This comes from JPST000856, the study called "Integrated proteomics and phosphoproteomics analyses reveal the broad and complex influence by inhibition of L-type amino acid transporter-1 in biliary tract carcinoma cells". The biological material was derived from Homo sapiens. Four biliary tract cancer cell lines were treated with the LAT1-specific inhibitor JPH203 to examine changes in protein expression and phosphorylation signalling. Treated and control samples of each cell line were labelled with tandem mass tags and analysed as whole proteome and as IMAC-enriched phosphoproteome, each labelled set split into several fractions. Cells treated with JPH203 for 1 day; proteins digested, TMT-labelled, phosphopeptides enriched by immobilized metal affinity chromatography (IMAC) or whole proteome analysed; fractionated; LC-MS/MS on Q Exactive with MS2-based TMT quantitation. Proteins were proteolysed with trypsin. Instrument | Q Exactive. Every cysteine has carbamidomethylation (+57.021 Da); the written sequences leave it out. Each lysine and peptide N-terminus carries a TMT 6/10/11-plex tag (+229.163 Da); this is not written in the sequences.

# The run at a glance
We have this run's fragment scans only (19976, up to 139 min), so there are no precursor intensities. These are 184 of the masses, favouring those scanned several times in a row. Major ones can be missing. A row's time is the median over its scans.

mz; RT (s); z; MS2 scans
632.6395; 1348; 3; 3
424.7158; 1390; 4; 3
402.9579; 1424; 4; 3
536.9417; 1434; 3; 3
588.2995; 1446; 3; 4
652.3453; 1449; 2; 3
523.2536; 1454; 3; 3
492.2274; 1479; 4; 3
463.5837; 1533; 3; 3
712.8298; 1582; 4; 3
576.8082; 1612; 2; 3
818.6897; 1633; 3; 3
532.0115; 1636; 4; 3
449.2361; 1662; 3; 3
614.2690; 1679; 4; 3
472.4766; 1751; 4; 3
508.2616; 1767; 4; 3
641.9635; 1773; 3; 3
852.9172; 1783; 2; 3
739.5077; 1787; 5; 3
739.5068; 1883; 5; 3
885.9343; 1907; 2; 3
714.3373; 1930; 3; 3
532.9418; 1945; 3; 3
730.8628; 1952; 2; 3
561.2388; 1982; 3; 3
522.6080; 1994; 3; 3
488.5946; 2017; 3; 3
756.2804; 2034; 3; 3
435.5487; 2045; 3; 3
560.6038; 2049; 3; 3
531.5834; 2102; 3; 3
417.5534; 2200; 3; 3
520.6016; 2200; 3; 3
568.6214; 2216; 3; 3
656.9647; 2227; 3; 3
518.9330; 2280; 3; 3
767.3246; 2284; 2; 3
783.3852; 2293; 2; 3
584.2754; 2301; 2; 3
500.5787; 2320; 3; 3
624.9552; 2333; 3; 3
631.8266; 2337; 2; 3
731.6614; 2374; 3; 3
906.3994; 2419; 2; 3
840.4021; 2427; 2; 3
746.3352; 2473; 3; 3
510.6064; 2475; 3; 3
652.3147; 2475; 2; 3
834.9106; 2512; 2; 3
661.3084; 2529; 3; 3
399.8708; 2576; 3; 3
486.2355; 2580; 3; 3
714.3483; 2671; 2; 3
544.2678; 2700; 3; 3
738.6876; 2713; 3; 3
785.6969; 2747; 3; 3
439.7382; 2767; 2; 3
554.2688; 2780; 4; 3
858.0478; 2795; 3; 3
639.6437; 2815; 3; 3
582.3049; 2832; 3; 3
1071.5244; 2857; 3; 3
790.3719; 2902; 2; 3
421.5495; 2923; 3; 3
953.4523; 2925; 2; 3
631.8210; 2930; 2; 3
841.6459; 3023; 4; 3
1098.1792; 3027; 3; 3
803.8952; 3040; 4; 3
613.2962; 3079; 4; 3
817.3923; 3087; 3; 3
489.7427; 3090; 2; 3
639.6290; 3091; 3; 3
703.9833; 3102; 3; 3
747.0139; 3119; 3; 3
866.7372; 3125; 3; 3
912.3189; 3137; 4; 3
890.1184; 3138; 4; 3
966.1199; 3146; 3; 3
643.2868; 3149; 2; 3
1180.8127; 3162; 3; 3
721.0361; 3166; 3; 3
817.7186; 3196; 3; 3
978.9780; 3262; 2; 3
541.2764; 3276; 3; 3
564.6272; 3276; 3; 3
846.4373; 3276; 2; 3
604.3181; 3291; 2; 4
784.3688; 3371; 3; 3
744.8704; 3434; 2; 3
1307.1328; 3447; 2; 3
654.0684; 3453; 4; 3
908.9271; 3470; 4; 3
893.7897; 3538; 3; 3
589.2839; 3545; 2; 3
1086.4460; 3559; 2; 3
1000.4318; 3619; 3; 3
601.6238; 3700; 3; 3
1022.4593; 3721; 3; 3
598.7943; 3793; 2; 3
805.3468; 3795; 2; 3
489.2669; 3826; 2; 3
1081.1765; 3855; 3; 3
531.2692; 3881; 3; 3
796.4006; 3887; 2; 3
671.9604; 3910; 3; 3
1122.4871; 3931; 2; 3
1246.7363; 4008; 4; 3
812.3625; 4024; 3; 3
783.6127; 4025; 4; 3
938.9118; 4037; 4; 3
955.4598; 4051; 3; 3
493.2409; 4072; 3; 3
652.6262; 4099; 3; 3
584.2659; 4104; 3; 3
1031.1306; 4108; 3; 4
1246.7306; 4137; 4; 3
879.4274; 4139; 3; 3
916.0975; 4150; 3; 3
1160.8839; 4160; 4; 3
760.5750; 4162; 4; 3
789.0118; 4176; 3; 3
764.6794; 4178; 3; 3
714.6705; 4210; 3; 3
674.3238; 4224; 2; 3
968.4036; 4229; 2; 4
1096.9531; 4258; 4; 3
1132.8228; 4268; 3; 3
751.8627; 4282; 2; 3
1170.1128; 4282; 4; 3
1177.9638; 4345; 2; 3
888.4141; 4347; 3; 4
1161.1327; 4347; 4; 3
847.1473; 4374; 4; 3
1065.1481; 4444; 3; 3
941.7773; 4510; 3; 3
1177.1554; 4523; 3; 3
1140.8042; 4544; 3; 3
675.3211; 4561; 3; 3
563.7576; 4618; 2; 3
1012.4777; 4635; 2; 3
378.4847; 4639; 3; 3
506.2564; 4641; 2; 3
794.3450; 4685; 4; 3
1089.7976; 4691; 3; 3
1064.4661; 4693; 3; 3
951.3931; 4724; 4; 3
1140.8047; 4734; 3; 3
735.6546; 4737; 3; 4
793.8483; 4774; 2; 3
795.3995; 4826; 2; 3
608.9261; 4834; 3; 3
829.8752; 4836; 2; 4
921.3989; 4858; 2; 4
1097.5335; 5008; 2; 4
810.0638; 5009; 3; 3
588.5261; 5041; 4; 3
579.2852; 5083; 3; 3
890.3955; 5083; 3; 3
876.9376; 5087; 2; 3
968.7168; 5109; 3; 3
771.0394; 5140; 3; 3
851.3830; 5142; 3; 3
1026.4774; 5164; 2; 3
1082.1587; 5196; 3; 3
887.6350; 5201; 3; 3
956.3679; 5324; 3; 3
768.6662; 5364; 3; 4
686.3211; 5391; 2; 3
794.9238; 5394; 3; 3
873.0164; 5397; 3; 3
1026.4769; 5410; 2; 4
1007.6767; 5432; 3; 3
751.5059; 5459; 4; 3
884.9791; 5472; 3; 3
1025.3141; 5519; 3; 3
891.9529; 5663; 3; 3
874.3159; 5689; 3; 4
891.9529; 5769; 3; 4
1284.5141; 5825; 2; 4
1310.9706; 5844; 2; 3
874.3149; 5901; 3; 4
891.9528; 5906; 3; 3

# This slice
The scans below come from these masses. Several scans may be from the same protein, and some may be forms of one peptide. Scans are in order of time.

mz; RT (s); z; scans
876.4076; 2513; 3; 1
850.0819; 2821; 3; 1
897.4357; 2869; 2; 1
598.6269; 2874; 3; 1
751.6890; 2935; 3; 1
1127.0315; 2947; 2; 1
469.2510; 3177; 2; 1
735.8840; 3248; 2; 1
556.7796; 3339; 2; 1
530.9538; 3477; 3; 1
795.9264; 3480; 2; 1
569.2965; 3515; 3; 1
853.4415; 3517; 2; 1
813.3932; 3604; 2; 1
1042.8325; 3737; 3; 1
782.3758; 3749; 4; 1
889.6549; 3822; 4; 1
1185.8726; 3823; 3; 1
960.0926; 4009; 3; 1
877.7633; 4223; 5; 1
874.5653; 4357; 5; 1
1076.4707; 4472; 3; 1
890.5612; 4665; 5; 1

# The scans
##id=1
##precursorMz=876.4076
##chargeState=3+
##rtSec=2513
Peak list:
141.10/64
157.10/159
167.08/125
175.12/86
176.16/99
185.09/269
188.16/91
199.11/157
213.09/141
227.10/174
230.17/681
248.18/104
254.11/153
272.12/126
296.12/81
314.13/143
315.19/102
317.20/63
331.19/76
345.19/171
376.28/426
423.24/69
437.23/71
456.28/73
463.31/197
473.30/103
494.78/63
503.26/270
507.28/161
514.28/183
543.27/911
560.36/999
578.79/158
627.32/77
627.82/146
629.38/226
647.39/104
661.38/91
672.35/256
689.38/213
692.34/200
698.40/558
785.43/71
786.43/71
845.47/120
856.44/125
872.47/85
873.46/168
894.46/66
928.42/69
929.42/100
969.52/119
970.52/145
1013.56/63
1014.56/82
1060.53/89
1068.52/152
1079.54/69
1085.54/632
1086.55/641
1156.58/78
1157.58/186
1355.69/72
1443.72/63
Putative IDs:
1) SRSEPSPDAPES(+79.97)PSSCSPSK (uncertain, 55%)
2) SRSEPSPDAPESPS(+79.97)SCSPSK (outside chance, 35%)
3) SRSEPSPDAPESPSSCS(+79.97)PSK (outside chance, 5%)
The site of the modification is ambiguous.
Protein: NHS-like protein 1 (NHSL1, Q5SYE7)
Fragment matches, assuming the first:
ion	m/z
int(PS-CO)	157.10
int(PS-H2O)	167.08
int(PS)	185.09
int(EP-CO)	199.11
int(PD)	213.09
int(EP)	227.10
tag ion	230.17
int(PSS-H2O)	254.11
int(PSS)	272.12
int(SEP-H2O)	296.12
int(SEP)	314.13
y(4)-H2O++	315.19
b(1)+	317.20
b(4)++	345.19
y(1)+	376.28
b(6)++	437.23
b(2)-NH3+	456.28
y(2)+	463.31
b(2)+	473.30
b(8)++	543.27
y(3)+	560.36
b(9)++	578.79
b(10)++	627.32
y(4)-H2O+	629.38
y(4)+	647.39
a(4)+	661.38
b(4)-NH3+	672.35
b(4)+	689.38
b(5)+	786.43
a(6)+	845.47
b(6)-NH3+	856.44
b(6)+	873.46
y(6)+	894.46
b(7)+	970.52
y(8)-H2O+	1060.53
b(8)-NH3+	1068.52
b(8)+	1085.54
b(8)+ iso1	1086.55
b(9)+	1156.58

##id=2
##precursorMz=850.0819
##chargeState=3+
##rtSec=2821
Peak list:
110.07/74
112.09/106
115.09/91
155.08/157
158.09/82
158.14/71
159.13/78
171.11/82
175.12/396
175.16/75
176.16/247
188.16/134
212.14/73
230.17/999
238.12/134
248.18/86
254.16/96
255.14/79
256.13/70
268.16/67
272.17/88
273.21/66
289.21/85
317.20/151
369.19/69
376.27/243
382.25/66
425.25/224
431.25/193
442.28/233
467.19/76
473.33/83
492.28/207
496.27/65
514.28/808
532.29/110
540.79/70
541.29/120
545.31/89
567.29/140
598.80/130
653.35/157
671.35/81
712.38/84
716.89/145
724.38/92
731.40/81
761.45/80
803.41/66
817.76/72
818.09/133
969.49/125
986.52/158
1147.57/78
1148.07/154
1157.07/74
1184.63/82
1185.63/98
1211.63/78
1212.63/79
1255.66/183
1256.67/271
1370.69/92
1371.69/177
Putative IDs:
1) SNTPT(+79.97)PRN(+0.98)DAPTPGTSTTPGLR (uncertain, 60%)
2) SNTPT(+79.97)PRNDAPTPGTSTTPGLR at M+1 (outside chance, 25%)
Deamidation and a 13C precursor both add about 1 Da.
Protein: Transducin-like enhancer protein 3 (TLE3, Q04726)
Fragment matches, assuming the first:
ion	m/z
imm R-NH3	112.09
y(1)-NH3+	158.09
y(1)+	175.12
tag ion	230.17
int(TPG-H2O)	238.12
int(TPG)	256.13
int(PGL)	268.16
a(1)+	289.21
b(1)+	317.20
int(PRN(+0.98))	369.19
y(4)-NH3+	425.25
b(2)+	431.25
y(4)+	442.28
b(3)-H2O+	514.28
b(3)+	532.29
b(8)-H3PO4++	540.79
b(5)-H3PO4+	712.38
y(7)+	731.40
y(10)+	986.52
y(12)+	1184.63
y(12)+ iso1	1185.63
y(13)+	1255.66
y(13)+ iso1	1256.67
y(14)+	1370.69

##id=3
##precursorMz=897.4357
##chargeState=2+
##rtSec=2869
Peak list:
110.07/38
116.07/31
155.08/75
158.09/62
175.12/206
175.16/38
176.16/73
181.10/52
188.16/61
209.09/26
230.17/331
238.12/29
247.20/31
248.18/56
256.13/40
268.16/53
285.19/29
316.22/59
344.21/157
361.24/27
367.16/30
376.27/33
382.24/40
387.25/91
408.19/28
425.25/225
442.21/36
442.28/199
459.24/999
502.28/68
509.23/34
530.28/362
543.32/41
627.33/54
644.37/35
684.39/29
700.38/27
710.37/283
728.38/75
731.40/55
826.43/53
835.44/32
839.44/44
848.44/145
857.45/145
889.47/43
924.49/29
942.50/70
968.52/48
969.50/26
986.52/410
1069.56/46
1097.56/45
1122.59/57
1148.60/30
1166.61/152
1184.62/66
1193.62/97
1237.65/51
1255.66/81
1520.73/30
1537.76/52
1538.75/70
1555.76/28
Putative IDs:
1) NDAPT(+79.97)PGTSTTPGLR (secure, 99%)
Protein: Transducin-like enhancer protein 3 (TLE3, Q04726)
Fragment matches:
ion	m/z
int(PG)	155.08
y(1)-NH3+	158.09
y(1)+	175.12
tag ion	230.17
int(PGT-H2O)	238.12
int(PGT)	256.13
int(PGL)	268.16
a(1)+	316.22
b(1)+	344.21
y(4)-NH3+	425.25
b(2)-NH3+	442.21
y(4)+	442.28
b(2)+	459.24
a(3)+	502.28
b(3)+	530.28
y(5)+	543.32
b(4)+	627.33
y(6)+	644.37
b(5)-H3PO4+	710.37
y(7)+	731.40
parent-H3PO4++	848.44
y(9)+	889.47
y(10)-H2O+	968.52
y(10)-NH3+	969.50
y(10)+	986.52
y(11)-H3PO4+	1069.56
y(12)-H3PO4+	1166.61
y(13)-H3PO4+	1237.65

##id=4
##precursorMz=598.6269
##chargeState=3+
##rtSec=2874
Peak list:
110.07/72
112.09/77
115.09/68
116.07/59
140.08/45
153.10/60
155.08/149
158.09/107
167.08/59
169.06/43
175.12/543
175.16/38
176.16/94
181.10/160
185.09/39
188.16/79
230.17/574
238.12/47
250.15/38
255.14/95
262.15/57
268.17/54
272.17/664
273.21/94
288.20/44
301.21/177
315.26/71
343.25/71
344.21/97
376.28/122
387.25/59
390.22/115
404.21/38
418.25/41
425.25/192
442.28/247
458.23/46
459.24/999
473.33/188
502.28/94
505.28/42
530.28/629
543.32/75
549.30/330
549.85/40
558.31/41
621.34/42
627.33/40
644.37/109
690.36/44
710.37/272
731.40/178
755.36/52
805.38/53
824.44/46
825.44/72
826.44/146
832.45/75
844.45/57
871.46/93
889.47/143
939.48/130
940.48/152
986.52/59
The same neutral mass as scan 3, in a different charge state and at about the same time. Recurring here: scan 3's b(4)+, y(1)+, y(4)+, y(5)+, y(6)+, y(7)+, y(9)+ and y(10)+.
Putative IDs:
1) NDAPT(+79.97)PGTSTTPGLR (secure, 99%)
Protein: Transducin-like enhancer protein 3 (TLE3, Q04726)
Fragment matches:
ion	m/z
imm R-NH3	112.09
int(PG)	155.08
y(1)-NH3+	158.09
y(1)+	175.12
tag ion	230.17
int(PGL)	268.17
y(2)+	288.20
b(1)+	344.21
y(4)-NH3+	425.25
y(4)+	442.28
b(2)+	459.24
a(3)+	502.28
b(3)+	530.28
y(5)+	543.32
b(4)+	627.33
y(6)+	644.37
b(5)-H3PO4+	710.37
y(7)+	731.40
y(8)+	832.45
y(9)-H2O+	871.46
y(9)+	889.47
y(10)+	986.52

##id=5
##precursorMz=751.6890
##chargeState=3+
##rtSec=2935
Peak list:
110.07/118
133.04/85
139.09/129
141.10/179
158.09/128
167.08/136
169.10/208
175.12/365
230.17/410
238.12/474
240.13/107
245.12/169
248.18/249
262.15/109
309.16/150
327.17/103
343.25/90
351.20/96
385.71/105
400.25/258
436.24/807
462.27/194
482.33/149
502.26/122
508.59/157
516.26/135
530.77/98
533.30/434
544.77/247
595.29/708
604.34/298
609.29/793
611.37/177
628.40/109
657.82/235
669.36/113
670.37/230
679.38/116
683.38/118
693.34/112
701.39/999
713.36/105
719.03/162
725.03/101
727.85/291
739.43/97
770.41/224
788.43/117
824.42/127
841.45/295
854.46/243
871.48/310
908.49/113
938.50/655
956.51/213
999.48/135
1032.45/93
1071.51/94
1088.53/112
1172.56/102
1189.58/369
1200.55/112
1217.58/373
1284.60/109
Putative IDs:
1) LREQDCGEPAS(+79.97)PAASISR (secure, 99%)
Protein: Frizzled-6 (FZD6, O60353)
Fragment matches:
ion	m/z
imm C(cam)	133.04
int(PA-CO)	141.10
y(1)-NH3+	158.09
int(PA)	169.10
y(1)+	175.12
tag ion	230.17
int(PAA)	240.13
y(2)-NH3+	245.12
y(2)+	262.15
int(PAAS)	327.17
b(1)+	343.25
y(7)++	351.20
y(8)-H3PO4++	385.71
b(5)++	436.24
y(4)+	462.27
b(2)-NH3+	482.33
b(6)++	516.26
y(5)+	533.30
b(7)++	544.77
y(6)+	604.34
b(8)++	609.29
b(3)-NH3+	611.37
b(3)+	628.40
b(9)++	657.82
y(7)-H2O+	683.38
b(10)++	693.34
y(7)+	701.39
parent-H3PO4+++	719.03
b(11)-H3PO4++	727.85
b(4)-NH3+	739.43
y(8)-H3PO4+	770.41
y(9)-H3PO4+	841.45
b(5)-NH3+	854.46
b(5)+	871.48
y(10)-H3PO4+	938.50
b(7)-NH3+	1071.51
b(7)+	1088.53
a(8)+	1189.58
b(8)-NH3+	1200.55
b(8)+	1217.58
y(13)-H3PO4+	1284.60

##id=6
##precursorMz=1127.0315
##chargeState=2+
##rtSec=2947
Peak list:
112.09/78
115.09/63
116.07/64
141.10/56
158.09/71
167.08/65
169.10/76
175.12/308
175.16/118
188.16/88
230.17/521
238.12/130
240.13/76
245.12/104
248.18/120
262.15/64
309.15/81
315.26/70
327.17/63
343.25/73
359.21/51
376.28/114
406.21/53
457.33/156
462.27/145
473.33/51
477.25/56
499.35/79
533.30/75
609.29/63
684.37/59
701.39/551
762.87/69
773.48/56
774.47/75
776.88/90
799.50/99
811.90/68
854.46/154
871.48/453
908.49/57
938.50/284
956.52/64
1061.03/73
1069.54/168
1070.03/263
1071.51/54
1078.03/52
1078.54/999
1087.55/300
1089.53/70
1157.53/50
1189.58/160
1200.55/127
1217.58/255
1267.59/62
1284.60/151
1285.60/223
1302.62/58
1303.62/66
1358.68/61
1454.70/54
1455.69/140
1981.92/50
Same neutral mass as scan 5, in a different charge state and at about the same time. Recurring here: that scan's b(1)+, b(5)+, b(8)+, y(1)+, y(2)+, y(4)+, y(5)+ and y(7)+.
Putative IDs:
1) LREQDCGEPAS(+79.97)PAASISR (secure, 99%)
Protein: Frizzled-6 (FZD6, O60353)
Fragment matches:
ion	m/z
imm R-NH3	112.09
y(1)-NH3+	158.09
y(1)+	175.12
tag ion	230.17
int(PAA)	240.13
y(2)-NH3+	245.12
y(2)+	262.15
a(1)+	315.26
int(PAAS)	327.17
b(1)+	343.25
y(4)+	462.27
b(2)+	499.35
y(5)+	533.30
y(7)-NH3+	684.37
y(7)+	701.39
b(13)-H3PO4++	811.90
b(5)-NH3+	854.46
b(5)+	871.48
y(10)-H3PO4+	938.50
b(7)-NH3+	1071.51
parent-H3PO4++	1078.03
a(8)+	1189.58
b(8)-NH3+	1200.55
b(8)+	1217.58
y(13)-H3PO4+	1284.60
y(13)-H3PO4+ iso1	1285.60
b(11)-H3PO4+	1454.70

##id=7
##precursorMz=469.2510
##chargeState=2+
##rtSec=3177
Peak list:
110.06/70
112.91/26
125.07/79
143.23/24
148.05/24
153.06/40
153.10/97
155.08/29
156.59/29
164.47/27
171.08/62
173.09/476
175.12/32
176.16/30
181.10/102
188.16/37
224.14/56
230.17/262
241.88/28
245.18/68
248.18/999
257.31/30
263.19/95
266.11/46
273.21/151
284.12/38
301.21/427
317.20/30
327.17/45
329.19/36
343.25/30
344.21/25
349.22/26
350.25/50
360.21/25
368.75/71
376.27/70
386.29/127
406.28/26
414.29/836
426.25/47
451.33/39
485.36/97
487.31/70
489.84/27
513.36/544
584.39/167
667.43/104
Putative IDs:
1) ALVAT(+79.97)PG (secure, 98%)
Protein: Nucleolin (NCL, P19338)
Fragment matches:
ion	m/z
y(2)-H2O+	155.08
y(2)+	173.09
tag ion	230.17
a(1)+	273.21
b(1)+	301.21
y(4)-H3PO4+	327.17
a(2)+	386.29
b(2)+	414.29
a(3)+	485.36
b(3)+	513.36
b(4)+	584.39
b(5)-H3PO4+	667.43

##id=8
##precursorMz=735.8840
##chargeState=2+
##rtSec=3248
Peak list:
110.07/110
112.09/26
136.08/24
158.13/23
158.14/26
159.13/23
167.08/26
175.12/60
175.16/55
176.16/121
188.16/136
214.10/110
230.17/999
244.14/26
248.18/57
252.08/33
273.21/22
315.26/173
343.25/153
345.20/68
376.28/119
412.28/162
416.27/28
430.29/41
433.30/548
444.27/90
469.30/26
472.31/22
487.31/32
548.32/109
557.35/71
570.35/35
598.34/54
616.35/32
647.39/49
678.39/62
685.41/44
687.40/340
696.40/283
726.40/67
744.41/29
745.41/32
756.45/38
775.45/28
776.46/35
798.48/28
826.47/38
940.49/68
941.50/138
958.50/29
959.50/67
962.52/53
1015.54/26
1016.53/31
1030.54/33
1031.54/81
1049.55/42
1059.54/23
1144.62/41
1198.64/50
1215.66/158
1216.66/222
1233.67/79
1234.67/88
Putative IDs:
1) LS(+79.97)GEQVDGK (secure, 99%)
Protein: Frizzled-6 (FZD6, O60353)
Fragment matches:
ion	m/z
tag ion	230.17
a(1)+	315.26
b(1)+	343.25
y(1)+	376.28
b(2)-H3PO4+	412.28
y(2)-NH3+	416.27
y(2)+	433.30
b(3)-H3PO4+	469.30
y(3)+	548.32
b(4)-H3PO4+	598.34
y(4)+	647.39
b(5)-H3PO4+	726.40
y(5)+	775.45
b(7)-H3PO4+	940.49
y(8)-H3PO4+	1030.54

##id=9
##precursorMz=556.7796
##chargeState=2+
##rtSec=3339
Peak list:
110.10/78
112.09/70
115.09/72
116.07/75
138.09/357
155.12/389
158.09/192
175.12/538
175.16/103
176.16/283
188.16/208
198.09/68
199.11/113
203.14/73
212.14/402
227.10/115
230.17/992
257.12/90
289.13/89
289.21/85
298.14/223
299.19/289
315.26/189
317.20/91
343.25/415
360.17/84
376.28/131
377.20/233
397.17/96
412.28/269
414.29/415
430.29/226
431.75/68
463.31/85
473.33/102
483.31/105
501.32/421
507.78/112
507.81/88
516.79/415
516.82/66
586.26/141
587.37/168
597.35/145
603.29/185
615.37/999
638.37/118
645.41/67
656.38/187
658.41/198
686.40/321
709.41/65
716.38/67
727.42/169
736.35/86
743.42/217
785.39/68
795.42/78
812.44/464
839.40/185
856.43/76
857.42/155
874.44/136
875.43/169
Putative IDs:
1) IASNAGS(+79.97)IA (secure, 99%)
Protein: Large ribosomal subunit protein uL14 (RPL23, P62829)
Fragment matches:
ion	m/z
y(2)+	203.14
tag ion	230.17
a(1)+	315.26
b(1)+	343.25
b(2)+	414.29
a(3)+	473.33
b(3)-H2O+	483.31
b(3)+	501.32
a(4)+	587.37
b(4)-H2O+	597.35
b(4)+	615.37
a(5)+	658.41
b(5)+	686.40
b(6)+	743.42
b(7)-H3PO4+	812.44

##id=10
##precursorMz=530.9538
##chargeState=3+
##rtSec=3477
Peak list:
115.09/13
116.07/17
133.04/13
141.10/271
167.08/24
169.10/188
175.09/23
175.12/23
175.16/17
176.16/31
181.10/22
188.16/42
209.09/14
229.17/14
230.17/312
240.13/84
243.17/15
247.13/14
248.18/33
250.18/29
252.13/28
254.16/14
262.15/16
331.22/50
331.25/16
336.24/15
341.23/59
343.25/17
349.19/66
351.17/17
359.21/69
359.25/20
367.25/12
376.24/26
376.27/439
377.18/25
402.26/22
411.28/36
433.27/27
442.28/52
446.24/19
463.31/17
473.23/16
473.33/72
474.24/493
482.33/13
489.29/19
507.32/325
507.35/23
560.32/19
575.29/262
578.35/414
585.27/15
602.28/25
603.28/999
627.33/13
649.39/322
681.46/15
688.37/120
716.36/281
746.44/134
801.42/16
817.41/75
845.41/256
Putative IDs:
1) EDEIEPAAMK (secure, 99%)
Protein: Nucleolin (NCL, P19338)
Fragment matches:
ion	m/z
int(PA-CO)	141.10
int(PA)	169.10
tag ion	230.17
int(PAA)	240.13
y(2)++	254.16
a(1)+	331.22
b(1)+	359.21
y(1)-NH3+	359.25
y(1)+	376.27
b(2)+	474.24
y(2)+	507.32
a(3)+	575.29
y(3)+	578.35
b(3)-H2O+	585.27
b(3)+	603.28
y(4)+	649.39
a(4)+	688.37
b(4)+	716.36
y(5)+	746.44
a(5)+	817.41
b(5)+	845.41

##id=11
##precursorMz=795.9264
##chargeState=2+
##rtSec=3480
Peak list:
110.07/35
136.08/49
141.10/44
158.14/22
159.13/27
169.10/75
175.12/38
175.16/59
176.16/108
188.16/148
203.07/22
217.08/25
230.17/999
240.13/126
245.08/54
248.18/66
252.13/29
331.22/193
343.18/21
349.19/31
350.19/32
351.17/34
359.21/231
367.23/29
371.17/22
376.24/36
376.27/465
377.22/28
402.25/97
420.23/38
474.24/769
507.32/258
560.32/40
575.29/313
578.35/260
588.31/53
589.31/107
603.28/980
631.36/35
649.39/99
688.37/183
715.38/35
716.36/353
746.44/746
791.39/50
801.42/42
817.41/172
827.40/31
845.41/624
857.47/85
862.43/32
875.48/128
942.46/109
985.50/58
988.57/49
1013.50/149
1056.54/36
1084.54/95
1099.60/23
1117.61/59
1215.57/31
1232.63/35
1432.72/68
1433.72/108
Same neutral mass as scan 10, at another charge and at about the same time. The peaks in common include that scan's b(3)+, b(4)+, b(5)+, y(1)+, y(2)+, y(3)+, y(4)+ and y(5)+.
Putative IDs:
1) EDEIEPAAMK (secure, 99%)
Protein: Nucleolin (NCL, P19338)
Fragment matches:
ion	m/z
int(PA-CO)	141.10
int(PA)	169.10
int(DE-CO)	217.08
tag ion	230.17
int(PAA)	240.13
int(DE)	245.08
a(1)+	331.22
b(1)+	359.21
int(PAAM)	371.17
y(1)+	376.27
b(2)+	474.24
y(2)+	507.32
a(3)+	575.29
y(3)+	578.35
b(3)+	603.28
y(4)+	649.39
a(4)+	688.37
b(4)+	716.36
y(5)+	746.44
a(5)+	817.41
b(5)-H2O+	827.40
b(5)+	845.41
y(6)-H2O+	857.47
y(6)+	875.48
b(6)+	942.46
a(7)+	985.50
y(7)+	988.57
b(7)+	1013.50
a(8)+	1056.54
b(8)+	1084.54
y(8)-H2O+	1099.60
y(8)+	1117.61
b(9)+	1215.57
y(9)+	1232.63

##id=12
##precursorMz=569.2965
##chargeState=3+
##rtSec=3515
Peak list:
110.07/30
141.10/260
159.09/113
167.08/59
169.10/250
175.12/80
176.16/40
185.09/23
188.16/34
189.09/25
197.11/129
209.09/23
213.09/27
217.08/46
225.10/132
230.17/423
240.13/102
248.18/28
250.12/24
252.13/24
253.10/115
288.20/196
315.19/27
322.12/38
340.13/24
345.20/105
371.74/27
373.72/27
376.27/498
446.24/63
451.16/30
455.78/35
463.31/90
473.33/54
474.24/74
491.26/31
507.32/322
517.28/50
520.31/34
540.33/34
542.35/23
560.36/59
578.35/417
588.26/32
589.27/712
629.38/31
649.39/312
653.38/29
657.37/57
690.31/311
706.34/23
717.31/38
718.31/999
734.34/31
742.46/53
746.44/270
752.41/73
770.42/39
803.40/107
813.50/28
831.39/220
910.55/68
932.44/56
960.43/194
Relative to scan 10, the neutral mass is about 115.03 Da heavier. Recurring here: scan 10's y(1)+, y(2)+, y(3)+, y(4)+ and y(5)+. Moved by the same mass: that scan's b(1)+ to 474.24 (b(2)+ here), b(2)+ to 589.27 (b(3)+ here), b(3)+ to 718.31 (b(4)+ here), b(4)+ to 831.39 (b(5)+ here), b(5)+ to 960.43 (b(6)+ here).
Putative IDs:
1) DEDEIEPAAMK (secure, 99%)
Protein: Nucleolin (NCL, P19338)
Fragment matches:
ion	m/z
int(PA-CO)	141.10
int(PA)	169.10
tag ion	230.17
int(PAA)	240.13
b(1)+	345.20
y(5)++	373.72
y(1)+	376.27
a(2)+	446.24
b(2)+	474.24
y(2)+	507.32
y(3)+	578.35
b(3)+	589.27
y(4)+	649.39
a(4)+	690.31
b(4)+	718.31
y(5)+	746.44
a(5)+	803.40
b(5)+	831.39
a(6)+	932.44
b(6)+	960.43

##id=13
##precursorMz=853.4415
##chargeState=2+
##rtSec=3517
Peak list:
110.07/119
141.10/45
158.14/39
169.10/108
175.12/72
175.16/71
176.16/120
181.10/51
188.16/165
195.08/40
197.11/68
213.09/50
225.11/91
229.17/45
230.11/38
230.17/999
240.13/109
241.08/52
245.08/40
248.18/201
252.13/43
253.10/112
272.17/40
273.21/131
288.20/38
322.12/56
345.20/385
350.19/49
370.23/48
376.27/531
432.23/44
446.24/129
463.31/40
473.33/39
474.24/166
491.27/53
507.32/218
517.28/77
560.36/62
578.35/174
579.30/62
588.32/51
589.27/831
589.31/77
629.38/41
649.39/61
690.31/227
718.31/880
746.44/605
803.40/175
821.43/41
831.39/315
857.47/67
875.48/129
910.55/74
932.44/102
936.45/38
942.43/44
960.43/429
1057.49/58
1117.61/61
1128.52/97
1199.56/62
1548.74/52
The same neutral mass as scan 12, in a different charge state and at about the same time. Shared peaks include that scan's b(4)+, b(5)+, b(6)+, y(1)+, y(2)+, y(3)+, y(4)+ and y(5)+.
Putative IDs:
1) DEDEIEPAAMK (secure, 99%)
Protein: Nucleolin (NCL, P19338)
Fragment matches:
ion	m/z
int(PA-CO)	141.10
int(PA)	169.10
tag ion	230.17
int(PAA)	240.13
int(ED)	245.08
b(1)+	345.20
y(1)+	376.27
a(2)+	446.24
b(2)+	474.24
y(2)+	507.32
y(3)+	578.35
b(3)+	589.27
y(4)+	649.39
a(4)+	690.31
b(4)+	718.31
y(5)+	746.44
a(5)+	803.40
b(5)+	831.39
y(6)-H2O+	857.47
y(6)+	875.48
a(6)+	932.44
b(6)-H2O+	942.43
b(6)+	960.43
b(7)+	1057.49
y(8)+	1117.61
b(8)+	1128.52
b(9)+	1199.56

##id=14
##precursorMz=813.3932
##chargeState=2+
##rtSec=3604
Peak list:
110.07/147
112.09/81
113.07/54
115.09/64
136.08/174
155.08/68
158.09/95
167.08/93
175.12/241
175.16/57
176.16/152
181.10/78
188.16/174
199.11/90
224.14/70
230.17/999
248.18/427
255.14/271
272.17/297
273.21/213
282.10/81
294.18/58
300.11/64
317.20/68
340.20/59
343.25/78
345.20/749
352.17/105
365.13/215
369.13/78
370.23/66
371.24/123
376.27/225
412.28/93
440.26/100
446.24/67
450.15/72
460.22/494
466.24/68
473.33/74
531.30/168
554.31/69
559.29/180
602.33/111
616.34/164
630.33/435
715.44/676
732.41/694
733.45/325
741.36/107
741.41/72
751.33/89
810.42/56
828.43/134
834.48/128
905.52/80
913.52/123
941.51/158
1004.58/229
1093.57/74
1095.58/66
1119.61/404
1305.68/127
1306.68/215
Putative IDs: not identified

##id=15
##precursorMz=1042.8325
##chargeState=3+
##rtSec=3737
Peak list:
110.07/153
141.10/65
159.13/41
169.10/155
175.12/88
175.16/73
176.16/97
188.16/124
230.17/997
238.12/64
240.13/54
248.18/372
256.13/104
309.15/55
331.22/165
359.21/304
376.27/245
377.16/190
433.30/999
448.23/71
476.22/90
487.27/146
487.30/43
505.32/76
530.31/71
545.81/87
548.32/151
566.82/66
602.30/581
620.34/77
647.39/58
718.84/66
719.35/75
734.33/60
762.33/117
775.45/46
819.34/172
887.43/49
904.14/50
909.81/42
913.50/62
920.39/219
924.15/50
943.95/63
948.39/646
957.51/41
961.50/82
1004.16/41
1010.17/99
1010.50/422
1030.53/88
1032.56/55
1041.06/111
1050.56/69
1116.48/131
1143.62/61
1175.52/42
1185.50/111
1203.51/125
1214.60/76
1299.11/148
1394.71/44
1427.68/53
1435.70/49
Relative to scan 8, the neutral mass is about 1655.72 Da heavier. Shared peaks include scan 8's y(1)+, y(2)+, y(3)+, y(4)+ and y(5)+.
Putative IDs:
1) EQDCGEPASPAASISRLS(+79.97)GEQVDGK (favoured, 80%)
2) EQDCGEPASPAASIS(+79.97)RLSGEQVDGK (outside chance, 10%)
3) EQDCGEPASPAAS(+79.97)ISRLSGEQVDGK (outside chance, 10%)
The site of the modification is ambiguous.
Protein: Frizzled-6 (FZD6, O60353)
Fragment matches, assuming the first:
ion	m/z
int(PA-CO)	141.10
int(PA)	169.10
tag ion	230.17
int(PAS-H2O)	238.12
int(PAA)	240.13
int(PAS)	256.13
a(1)+	331.22
b(1)+	359.21
y(1)+	376.27
y(2)+	433.30
b(2)+	487.27
y(3)-H2O+	530.31
y(3)+	548.32
b(3)+	602.30
y(4)+	647.39
a(4)+	734.33
b(4)+	762.33
y(5)+	775.45
b(5)+	819.34
y(16)-H3PO4++	913.50
a(6)+	920.39
b(6)+	948.39
parent-H3PO4+++	1010.17
y(8)-H3PO4+	1030.53
y(19)-H3PO4++	1041.06
b(8)+	1116.48
y(9)-H3PO4+	1143.62
a(9)+	1175.52
b(9)-H2O+	1185.50
b(9)+	1203.51

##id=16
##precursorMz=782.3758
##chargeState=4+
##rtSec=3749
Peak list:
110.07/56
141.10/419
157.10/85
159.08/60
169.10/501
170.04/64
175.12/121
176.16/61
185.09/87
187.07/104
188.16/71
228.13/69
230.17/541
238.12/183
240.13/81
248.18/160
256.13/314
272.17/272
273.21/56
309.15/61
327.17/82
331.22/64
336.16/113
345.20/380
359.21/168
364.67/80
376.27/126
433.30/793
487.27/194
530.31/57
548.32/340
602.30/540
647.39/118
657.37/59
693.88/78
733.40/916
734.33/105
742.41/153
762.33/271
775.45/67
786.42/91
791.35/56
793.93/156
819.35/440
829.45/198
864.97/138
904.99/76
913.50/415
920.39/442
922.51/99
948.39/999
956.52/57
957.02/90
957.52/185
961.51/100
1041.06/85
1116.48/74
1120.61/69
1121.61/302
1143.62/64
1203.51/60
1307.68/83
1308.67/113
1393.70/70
Compared with scan 8, the neutral mass is about 1655.72 Da heavier. The peaks in common include scan 8's y(1)+, y(2)+, y(3)+, y(4)+ and y(5)+.
Putative IDs:
1) EQDCGEPASPAASISRLS(+79.97)GEQVDGK (favoured, 70%)
2) EQDCGEPASPAASIS(+79.97)RLSGEQVDGK (outside chance, 20%)
3) EQDCGEPASPAAS(+79.97)ISRLSGEQVDGK (outside chance, 5%)
The site of the modification is ambiguous.
Protein: Frizzled-6 (FZD6, O60353)
Fragment matches, assuming the first:
ion	m/z
int(PA-CO)	141.10
int(SP-CO)	157.10
int(AS)	159.08
int(PA)	169.10
int(SP)	185.09
int(GE)	187.07
int(QV)	228.13
tag ion	230.17
int(PAS-H2O)	238.12
int(PAA)	240.13
int(PAS)	256.13
int(ASPA)	327.17
a(1)+	331.22
b(1)+	359.21
y(1)+	376.27
y(2)+	433.30
b(2)+	487.27
y(3)-H2O+	530.31
y(3)+	548.32
b(3)+	602.30
y(4)+	647.39
y(11)-H3PO4++	693.88
a(4)+	734.33
b(4)+	762.33
y(5)+	775.45
a(5)+	791.35
y(13)-H3PO4++	793.93
b(5)+	819.35
y(14)-H3PO4++	829.45
y(15)-H3PO4++	864.97
y(16)-H3PO4++	913.50
a(6)+	920.39
b(6)+	948.39
y(17)-H3PO4++	957.02
y(17)-H3PO4++ iso1	957.52
y(7)+	961.51
y(19)-H3PO4++	1041.06
b(8)+	1116.48
y(9)-H3PO4+	1143.62
b(9)+	1203.51

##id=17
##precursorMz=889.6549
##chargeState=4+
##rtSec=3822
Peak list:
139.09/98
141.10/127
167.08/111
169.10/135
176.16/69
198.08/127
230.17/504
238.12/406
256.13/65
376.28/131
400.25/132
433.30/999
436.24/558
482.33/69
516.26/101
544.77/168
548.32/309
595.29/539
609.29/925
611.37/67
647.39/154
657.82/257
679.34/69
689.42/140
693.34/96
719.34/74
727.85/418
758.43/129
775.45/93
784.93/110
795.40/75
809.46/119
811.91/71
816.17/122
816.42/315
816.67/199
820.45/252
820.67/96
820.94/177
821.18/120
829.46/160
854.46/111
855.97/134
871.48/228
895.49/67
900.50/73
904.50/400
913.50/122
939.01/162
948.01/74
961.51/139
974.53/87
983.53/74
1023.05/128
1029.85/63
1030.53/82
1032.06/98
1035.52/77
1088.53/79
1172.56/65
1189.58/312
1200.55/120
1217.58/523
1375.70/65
Putative IDs:
1) LREQDCGEPAS(+79.97)PAASIS(+79.97)RLS(+79.97)GEQVDGK (uncertain, 40%)
2) LREQDCGEPAS(+79.97)PAAS(+79.97)ISRLS(+79.97)GEQVDGK (outside chance, 35%)
3) LREQDCGEPAS(+79.97)PAAS(+79.97)IS(+79.97)RLSGEQVDGK (outside chance, 20%)
The site of the modification is ambiguous.
Protein: Frizzled-6 (FZD6, O60353)
Fragment matches, assuming the first:
ion	m/z
int(PA-CO)	141.10
int(PA)	169.10
tag ion	230.17
y(1)+	376.28
y(2)+	433.30
b(5)++	436.24
b(2)-NH3+	482.33
b(6)++	516.26
b(7)++	544.77
y(3)+	548.32
b(8)++	609.29
b(3)-NH3+	611.37
y(4)+	647.39
b(9)++	657.82
b(10)++	693.34
b(11)-H3PO4++	727.85
y(5)-NH3+	758.43
y(5)+	775.45
b(5)-NH3+	854.46
b(5)+	871.48
y(6)+	904.50
y(7)+	961.51
y(8)-H3PO4+	1030.53
b(7)+	1088.53
a(8)+	1189.58
b(8)-NH3+	1200.55
b(8)+	1217.58

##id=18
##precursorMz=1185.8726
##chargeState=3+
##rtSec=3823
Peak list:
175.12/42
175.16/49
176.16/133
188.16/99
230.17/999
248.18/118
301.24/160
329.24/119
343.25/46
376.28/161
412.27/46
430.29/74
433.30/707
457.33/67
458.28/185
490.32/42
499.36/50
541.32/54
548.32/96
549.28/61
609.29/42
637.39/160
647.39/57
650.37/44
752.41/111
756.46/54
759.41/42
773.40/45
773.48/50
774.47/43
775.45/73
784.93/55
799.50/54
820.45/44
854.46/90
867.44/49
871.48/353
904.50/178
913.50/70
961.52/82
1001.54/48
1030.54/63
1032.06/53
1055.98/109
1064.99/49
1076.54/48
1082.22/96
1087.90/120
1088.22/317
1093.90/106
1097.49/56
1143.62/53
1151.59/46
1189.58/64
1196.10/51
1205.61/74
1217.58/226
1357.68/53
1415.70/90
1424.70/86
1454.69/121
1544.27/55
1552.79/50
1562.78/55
Putative IDs:
1) LREQDCGEPAS(+79.97)PAASIS(+79.97)RLS(+79.97)GEQVDGK (uncertain, 45%)
2) LREQDCGEPAS(+79.97)PAAS(+79.97)ISRLS(+79.97)GEQVDGK (uncertain, 40%)
3) LREQDCGEPASPAAS(+79.97)IS(+79.97)RLS(+79.97)GEQVDGK (outside chance, 5%)
The site of the modification is ambiguous.
Protein: Frizzled-6 (FZD6, O60353)
Fragment matches, assuming the first:
ion	m/z
tag ion	230.17
b(1)+	343.25
y(1)+	376.28
y(2)+	433.30
b(2)+	499.36
y(3)+	548.32
b(8)++	609.29
y(4)+	647.39
y(10)-H3PO4++	650.37
b(4)+	756.46
y(5)+	775.45
b(5)-NH3+	854.46
b(5)+	871.48
y(6)+	904.50
y(7)+	961.52
y(8)-H3PO4+	1030.54
y(9)-H3PO4+	1143.62
a(8)+	1189.58
b(8)+	1217.58
b(11)-H3PO4+	1454.69

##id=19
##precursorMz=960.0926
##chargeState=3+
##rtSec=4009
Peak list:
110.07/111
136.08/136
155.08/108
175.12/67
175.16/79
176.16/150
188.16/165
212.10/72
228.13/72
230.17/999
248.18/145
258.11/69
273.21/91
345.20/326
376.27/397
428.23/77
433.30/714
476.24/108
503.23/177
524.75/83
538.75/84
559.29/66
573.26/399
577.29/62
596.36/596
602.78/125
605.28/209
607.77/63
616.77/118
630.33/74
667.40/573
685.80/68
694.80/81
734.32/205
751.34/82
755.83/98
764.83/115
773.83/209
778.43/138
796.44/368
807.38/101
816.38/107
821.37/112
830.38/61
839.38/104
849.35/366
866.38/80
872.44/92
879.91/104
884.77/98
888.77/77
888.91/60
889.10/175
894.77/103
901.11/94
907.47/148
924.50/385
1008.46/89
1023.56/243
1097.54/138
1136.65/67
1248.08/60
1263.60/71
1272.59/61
Putative IDs:
1) DMEEDRAS(+79.97)SSS(+79.97)GTIVQEAYGK (outside chance, 35%)
2) DMEEDRAS(+79.97)SS(+79.97)SGTIVQEAYGK (outside chance, 30%)
3) DMEEDRAS(+79.97)SSSGT(+79.97)IVQEAYGK (outside chance, 20%)
The site of the modification is ambiguous.
Protein: Nesprin-2 (SYNE2, Q8WXH0)
Fragment matches, assuming the first:
ion	m/z
imm Y	136.08
int(VQ)	228.13
tag ion	230.17
int(QE)	258.11
b(1)+	345.20
y(1)+	376.27
y(2)+	433.30
b(2)+	476.24
b(6)++	503.23
b(7)++	538.75
b(8)-H3PO4++	573.26
a(3)+	577.29
y(3)+	596.36
b(3)+	605.28
b(9)-H3PO4++	616.77
y(4)+	667.40
b(4)+	734.32
y(5)-H2O+	778.43
y(5)+	796.44
b(5)+	849.35
y(6)-NH3+	907.47
y(6)+	924.50
y(7)+	1023.56
y(8)+	1136.65

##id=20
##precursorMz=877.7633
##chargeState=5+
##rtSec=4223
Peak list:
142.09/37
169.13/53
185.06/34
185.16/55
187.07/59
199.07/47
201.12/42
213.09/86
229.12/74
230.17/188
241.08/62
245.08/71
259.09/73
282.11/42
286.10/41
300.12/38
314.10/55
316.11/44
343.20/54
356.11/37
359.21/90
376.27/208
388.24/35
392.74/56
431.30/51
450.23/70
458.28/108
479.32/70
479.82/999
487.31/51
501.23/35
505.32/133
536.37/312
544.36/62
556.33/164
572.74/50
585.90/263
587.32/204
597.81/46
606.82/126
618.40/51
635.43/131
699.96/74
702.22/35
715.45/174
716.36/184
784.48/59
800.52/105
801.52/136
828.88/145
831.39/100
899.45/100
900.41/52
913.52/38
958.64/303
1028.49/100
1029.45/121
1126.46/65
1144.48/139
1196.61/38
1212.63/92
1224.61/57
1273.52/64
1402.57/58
Putative IDs:
1) EVEEDS(+79.97)EDEEM(+15.99)S(+79.97)EDEEDDS(+79.97)SGEEVVIPQKK (uncertain, 40%)
2) EVEEDS(+79.97)EDEEM(+15.99)S(+79.97)EDEEDDSS(+79.97)GEEVVIPQKK (outside chance, 35%)
3) EVEEDS(+79.97)EDEEM(+15.99)SEDEEDDS(+79.97)S(+79.97)GEEVVIPQKK (outside chance, 25%)
The site of the modification is ambiguous.
Protein: Nucleolin (NCL, P19338)
Fragment matches, assuming the first:
ion	m/z
int(GE)	187.07
int(VE-CO)	201.12
int(VE)	229.12
tag ion	230.17
int(EE-H2O)	241.08
int(ED)	245.08
int(EE)	259.09
int(GEE)	316.11
b(1)+	359.21
y(1)+	376.27
y(3)++	431.30
b(2)+	458.28
y(4)++	479.82
y(5)++	536.37
y(6)++	585.90
b(3)+	587.32
y(7)++	635.43
y(8)++	699.96
b(4)+	716.36
y(10)-NH3++	784.48
b(5)+	831.39
b(6)-H3PO4+	900.41
y(4)+	958.64
b(7)-H3PO4+	1029.45
b(8)-H3PO4+	1144.48
b(9)-H3PO4+	1273.52
b(10)-H3PO4+	1402.57

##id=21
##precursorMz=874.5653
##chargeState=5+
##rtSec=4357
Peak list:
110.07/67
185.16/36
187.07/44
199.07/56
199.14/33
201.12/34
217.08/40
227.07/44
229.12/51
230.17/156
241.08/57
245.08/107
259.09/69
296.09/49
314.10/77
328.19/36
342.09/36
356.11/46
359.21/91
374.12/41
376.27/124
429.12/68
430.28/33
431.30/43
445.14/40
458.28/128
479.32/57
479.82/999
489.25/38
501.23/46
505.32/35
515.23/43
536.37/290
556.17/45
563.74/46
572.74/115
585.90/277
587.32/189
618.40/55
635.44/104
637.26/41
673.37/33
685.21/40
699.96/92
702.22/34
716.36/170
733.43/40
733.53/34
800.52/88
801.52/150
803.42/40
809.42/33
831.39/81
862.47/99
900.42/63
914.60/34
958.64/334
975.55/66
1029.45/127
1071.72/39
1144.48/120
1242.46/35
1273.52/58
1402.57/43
Putative IDs:
1) EVEEDS(+79.97)EDEEMS(+79.97)EDEEDDS(+79.97)SGEEVVIPQKK (uncertain, 40%)
2) EVEEDS(+79.97)EDEEMS(+79.97)EDEEDDSS(+79.97)GEEVVIPQKK (outside chance, 35%)
3) EVEEDS(+79.97)EDEEMSEDEEDDS(+79.97)S(+79.97)GEEVVIPQKK (outside chance, 25%)
The site of the modification is ambiguous.
Protein: Nucleolin (NCL, P19338)
Fragment matches, assuming the first:
ion	m/z
int(GE)	187.07
int(VV)	199.14
int(VE-CO)	201.12
int(ED-CO)	217.08
int(ED-H2O)	227.07
int(VE)	229.12
tag ion	230.17
int(EE-H2O)	241.08
int(ED)	245.08
int(EE)	259.09
int(EVV)	328.19
int(EED-H2O)	356.11
b(1)+	359.21
int(EED)	374.12
y(1)+	376.27
a(2)+	430.28
y(3)++	431.30
b(2)+	458.28
y(4)++	479.82
y(5)++	536.37
y(6)++	585.90
b(3)+	587.32
y(7)++	635.44
y(8)++	699.96
b(4)+	716.36
y(2)+	733.53
b(5)+	831.39
b(6)-H3PO4+	900.42
y(4)+	958.64
b(7)-H3PO4+	1029.45
y(5)+	1071.72
b(8)-H3PO4+	1144.48
b(8)+	1242.46
b(9)-H3PO4+	1273.52
b(10)-H3PO4+	1402.57

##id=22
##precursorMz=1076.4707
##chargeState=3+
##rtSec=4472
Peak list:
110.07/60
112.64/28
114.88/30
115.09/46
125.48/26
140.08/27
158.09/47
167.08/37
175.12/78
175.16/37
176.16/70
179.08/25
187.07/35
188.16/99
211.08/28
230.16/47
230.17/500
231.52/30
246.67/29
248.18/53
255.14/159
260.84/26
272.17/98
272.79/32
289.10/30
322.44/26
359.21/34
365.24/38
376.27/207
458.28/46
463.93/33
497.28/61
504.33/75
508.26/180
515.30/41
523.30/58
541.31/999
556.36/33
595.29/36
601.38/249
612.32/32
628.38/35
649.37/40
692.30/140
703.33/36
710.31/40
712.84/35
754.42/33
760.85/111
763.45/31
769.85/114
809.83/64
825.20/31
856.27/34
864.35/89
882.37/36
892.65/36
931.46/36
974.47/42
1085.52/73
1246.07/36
Putative IDs:
1) YDSDGDKS(+79.97)DDLVVDVS(+79.97)NEDPATPR (favoured, 75%)
2) YDS(+79.97)DGDKS(+79.97)DDLVVDVSNEDPATPR (outside chance, 10%)
The site of the modification is ambiguous.
Protein: Transducin-like enhancer protein 3 (TLE3, Q04726)
Fragment matches, assuming the first:
ion	m/z
y(1)-NH3+	158.09
y(1)+	175.12
tag ion	230.17
y(2)-NH3+	255.14
y(2)+	272.17
a(1)+	365.24
b(2)+	508.26
y(5)-H2O+	523.30
y(5)+	541.31
b(3)+	595.29
b(4)-H2O+	692.30
b(4)+	710.31
b(10)-H3PO4++	769.85
b(10)-H2O++	809.83
b(6)-H2O+	864.35
b(6)+	882.37

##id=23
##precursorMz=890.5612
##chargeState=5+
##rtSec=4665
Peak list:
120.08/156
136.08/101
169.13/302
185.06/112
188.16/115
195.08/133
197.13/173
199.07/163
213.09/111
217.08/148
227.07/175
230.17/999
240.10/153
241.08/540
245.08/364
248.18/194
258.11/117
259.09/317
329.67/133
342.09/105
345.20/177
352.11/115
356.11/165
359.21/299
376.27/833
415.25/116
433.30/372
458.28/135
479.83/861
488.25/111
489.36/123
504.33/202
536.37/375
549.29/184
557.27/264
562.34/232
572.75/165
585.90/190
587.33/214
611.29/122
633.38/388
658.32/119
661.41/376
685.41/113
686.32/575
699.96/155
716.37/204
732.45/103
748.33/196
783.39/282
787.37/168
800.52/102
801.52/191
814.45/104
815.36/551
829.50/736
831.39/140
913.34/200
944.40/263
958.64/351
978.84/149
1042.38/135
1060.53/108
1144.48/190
Putative IDs:
1) EVEEDS(+79.97)EDEEMS(+79.97)EDEEDDS(+79.97)S(+79.97)GEEVVIPQKK (probable, 85%)
Protein: Nucleolin (NCL, P19338)
Fragment matches:
ion	m/z
tag ion	230.17
b(1)+	359.21
y(1)+	376.27
b(2)+	458.28
y(4)++	479.83
y(5)++	536.37
y(6)++	585.90
b(3)+	587.33
y(8)++	699.96
b(4)+	716.37
b(5)+	831.39
y(4)+	958.64
b(8)-H3PO4+	1144.48

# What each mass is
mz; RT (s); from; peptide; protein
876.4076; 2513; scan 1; SRSEPSPDAPES(+79.97)PSSCSPSK (site uncertain); NHSL1
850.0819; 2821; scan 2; SNTPT(+79.97)PRN(+0.98)DAPTPGTSTTPGLR (uncertain); TLE3
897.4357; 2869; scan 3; NDAPT(+79.97)PGTSTTPGLR; TLE3
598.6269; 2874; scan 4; NDAPT(+79.97)PGTSTTPGLR; TLE3
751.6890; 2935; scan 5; LREQDCGEPAS(+79.97)PAASISR; FZD6
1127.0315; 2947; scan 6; LREQDCGEPAS(+79.97)PAASISR; FZD6
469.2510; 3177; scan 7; ALVAT(+79.97)PG; NCL
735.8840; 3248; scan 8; LS(+79.97)GEQVDGK; FZD6
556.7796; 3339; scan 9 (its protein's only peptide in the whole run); IASNAGS(+79.97)IA; RPL23 (rests on one peptide)
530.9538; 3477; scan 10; EDEIEPAAMK; NCL
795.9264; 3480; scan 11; EDEIEPAAMK; NCL
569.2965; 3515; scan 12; DEDEIEPAAMK; NCL
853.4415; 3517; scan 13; DEDEIEPAAMK; NCL
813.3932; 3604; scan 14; unknown; -
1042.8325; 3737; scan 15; EQDCGEPASPAASISRLS(+79.97)GEQVDGK (site uncertain); FZD6
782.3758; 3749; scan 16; EQDCGEPASPAASISRLS(+79.97)GEQVDGK (site uncertain); FZD6
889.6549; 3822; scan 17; LREQDCGEPAS(+79.97)PAASIS(+79.97)RLS(+79.97)GEQVDGK (site uncertain); FZD6
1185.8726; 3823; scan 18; LREQDCGEPAS(+79.97)PAASIS(+79.97)RLS(+79.97)GEQVDGK (site uncertain); FZD6
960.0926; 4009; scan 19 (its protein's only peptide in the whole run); DMEEDRAS(+79.97)SSS(+79.97)GTIVQEAYGK (site uncertain); SYNE2 (rests on one peptide)
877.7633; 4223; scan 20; EVEEDS(+79.97)EDEEM(+15.99)S(+79.97)EDEEDDS(+79.97)SGEEVVIPQKK (site uncertain); NCL
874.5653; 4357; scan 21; EVEEDS(+79.97)EDEEMS(+79.97)EDEEDDS(+79.97)SGEEVVIPQKK (site uncertain); NCL
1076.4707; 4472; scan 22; YDSDGDKS(+79.97)DDLVVDVS(+79.97)NEDPATPR (site uncertain); TLE3
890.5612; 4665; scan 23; EVEEDS(+79.97)EDEEMS(+79.97)EDEEDDS(+79.97)S(+79.97)GEEVVIPQKK; NCL

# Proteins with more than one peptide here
- Scans 2, 3, 4 and 22: 3 peptides of Transducin-like enhancer protein 3 (TLE3, Q04726). These scans cover residues 238-261 and 317-338 of its 772 residues.
- Scans 5, 6, 8, 15, 16, 17 and 18: 4 peptides of Frizzled-6 (FZD6, O60353). These scans cover residues 610-636 of its 706 residues.
- Scans 7, 10, 11, 12, 13, 20, 21 and 23: 4 peptides of Nucleolin (NCL, P19338). These scans cover residues 23-52, 117-123 and 166-176 of its 710 residues.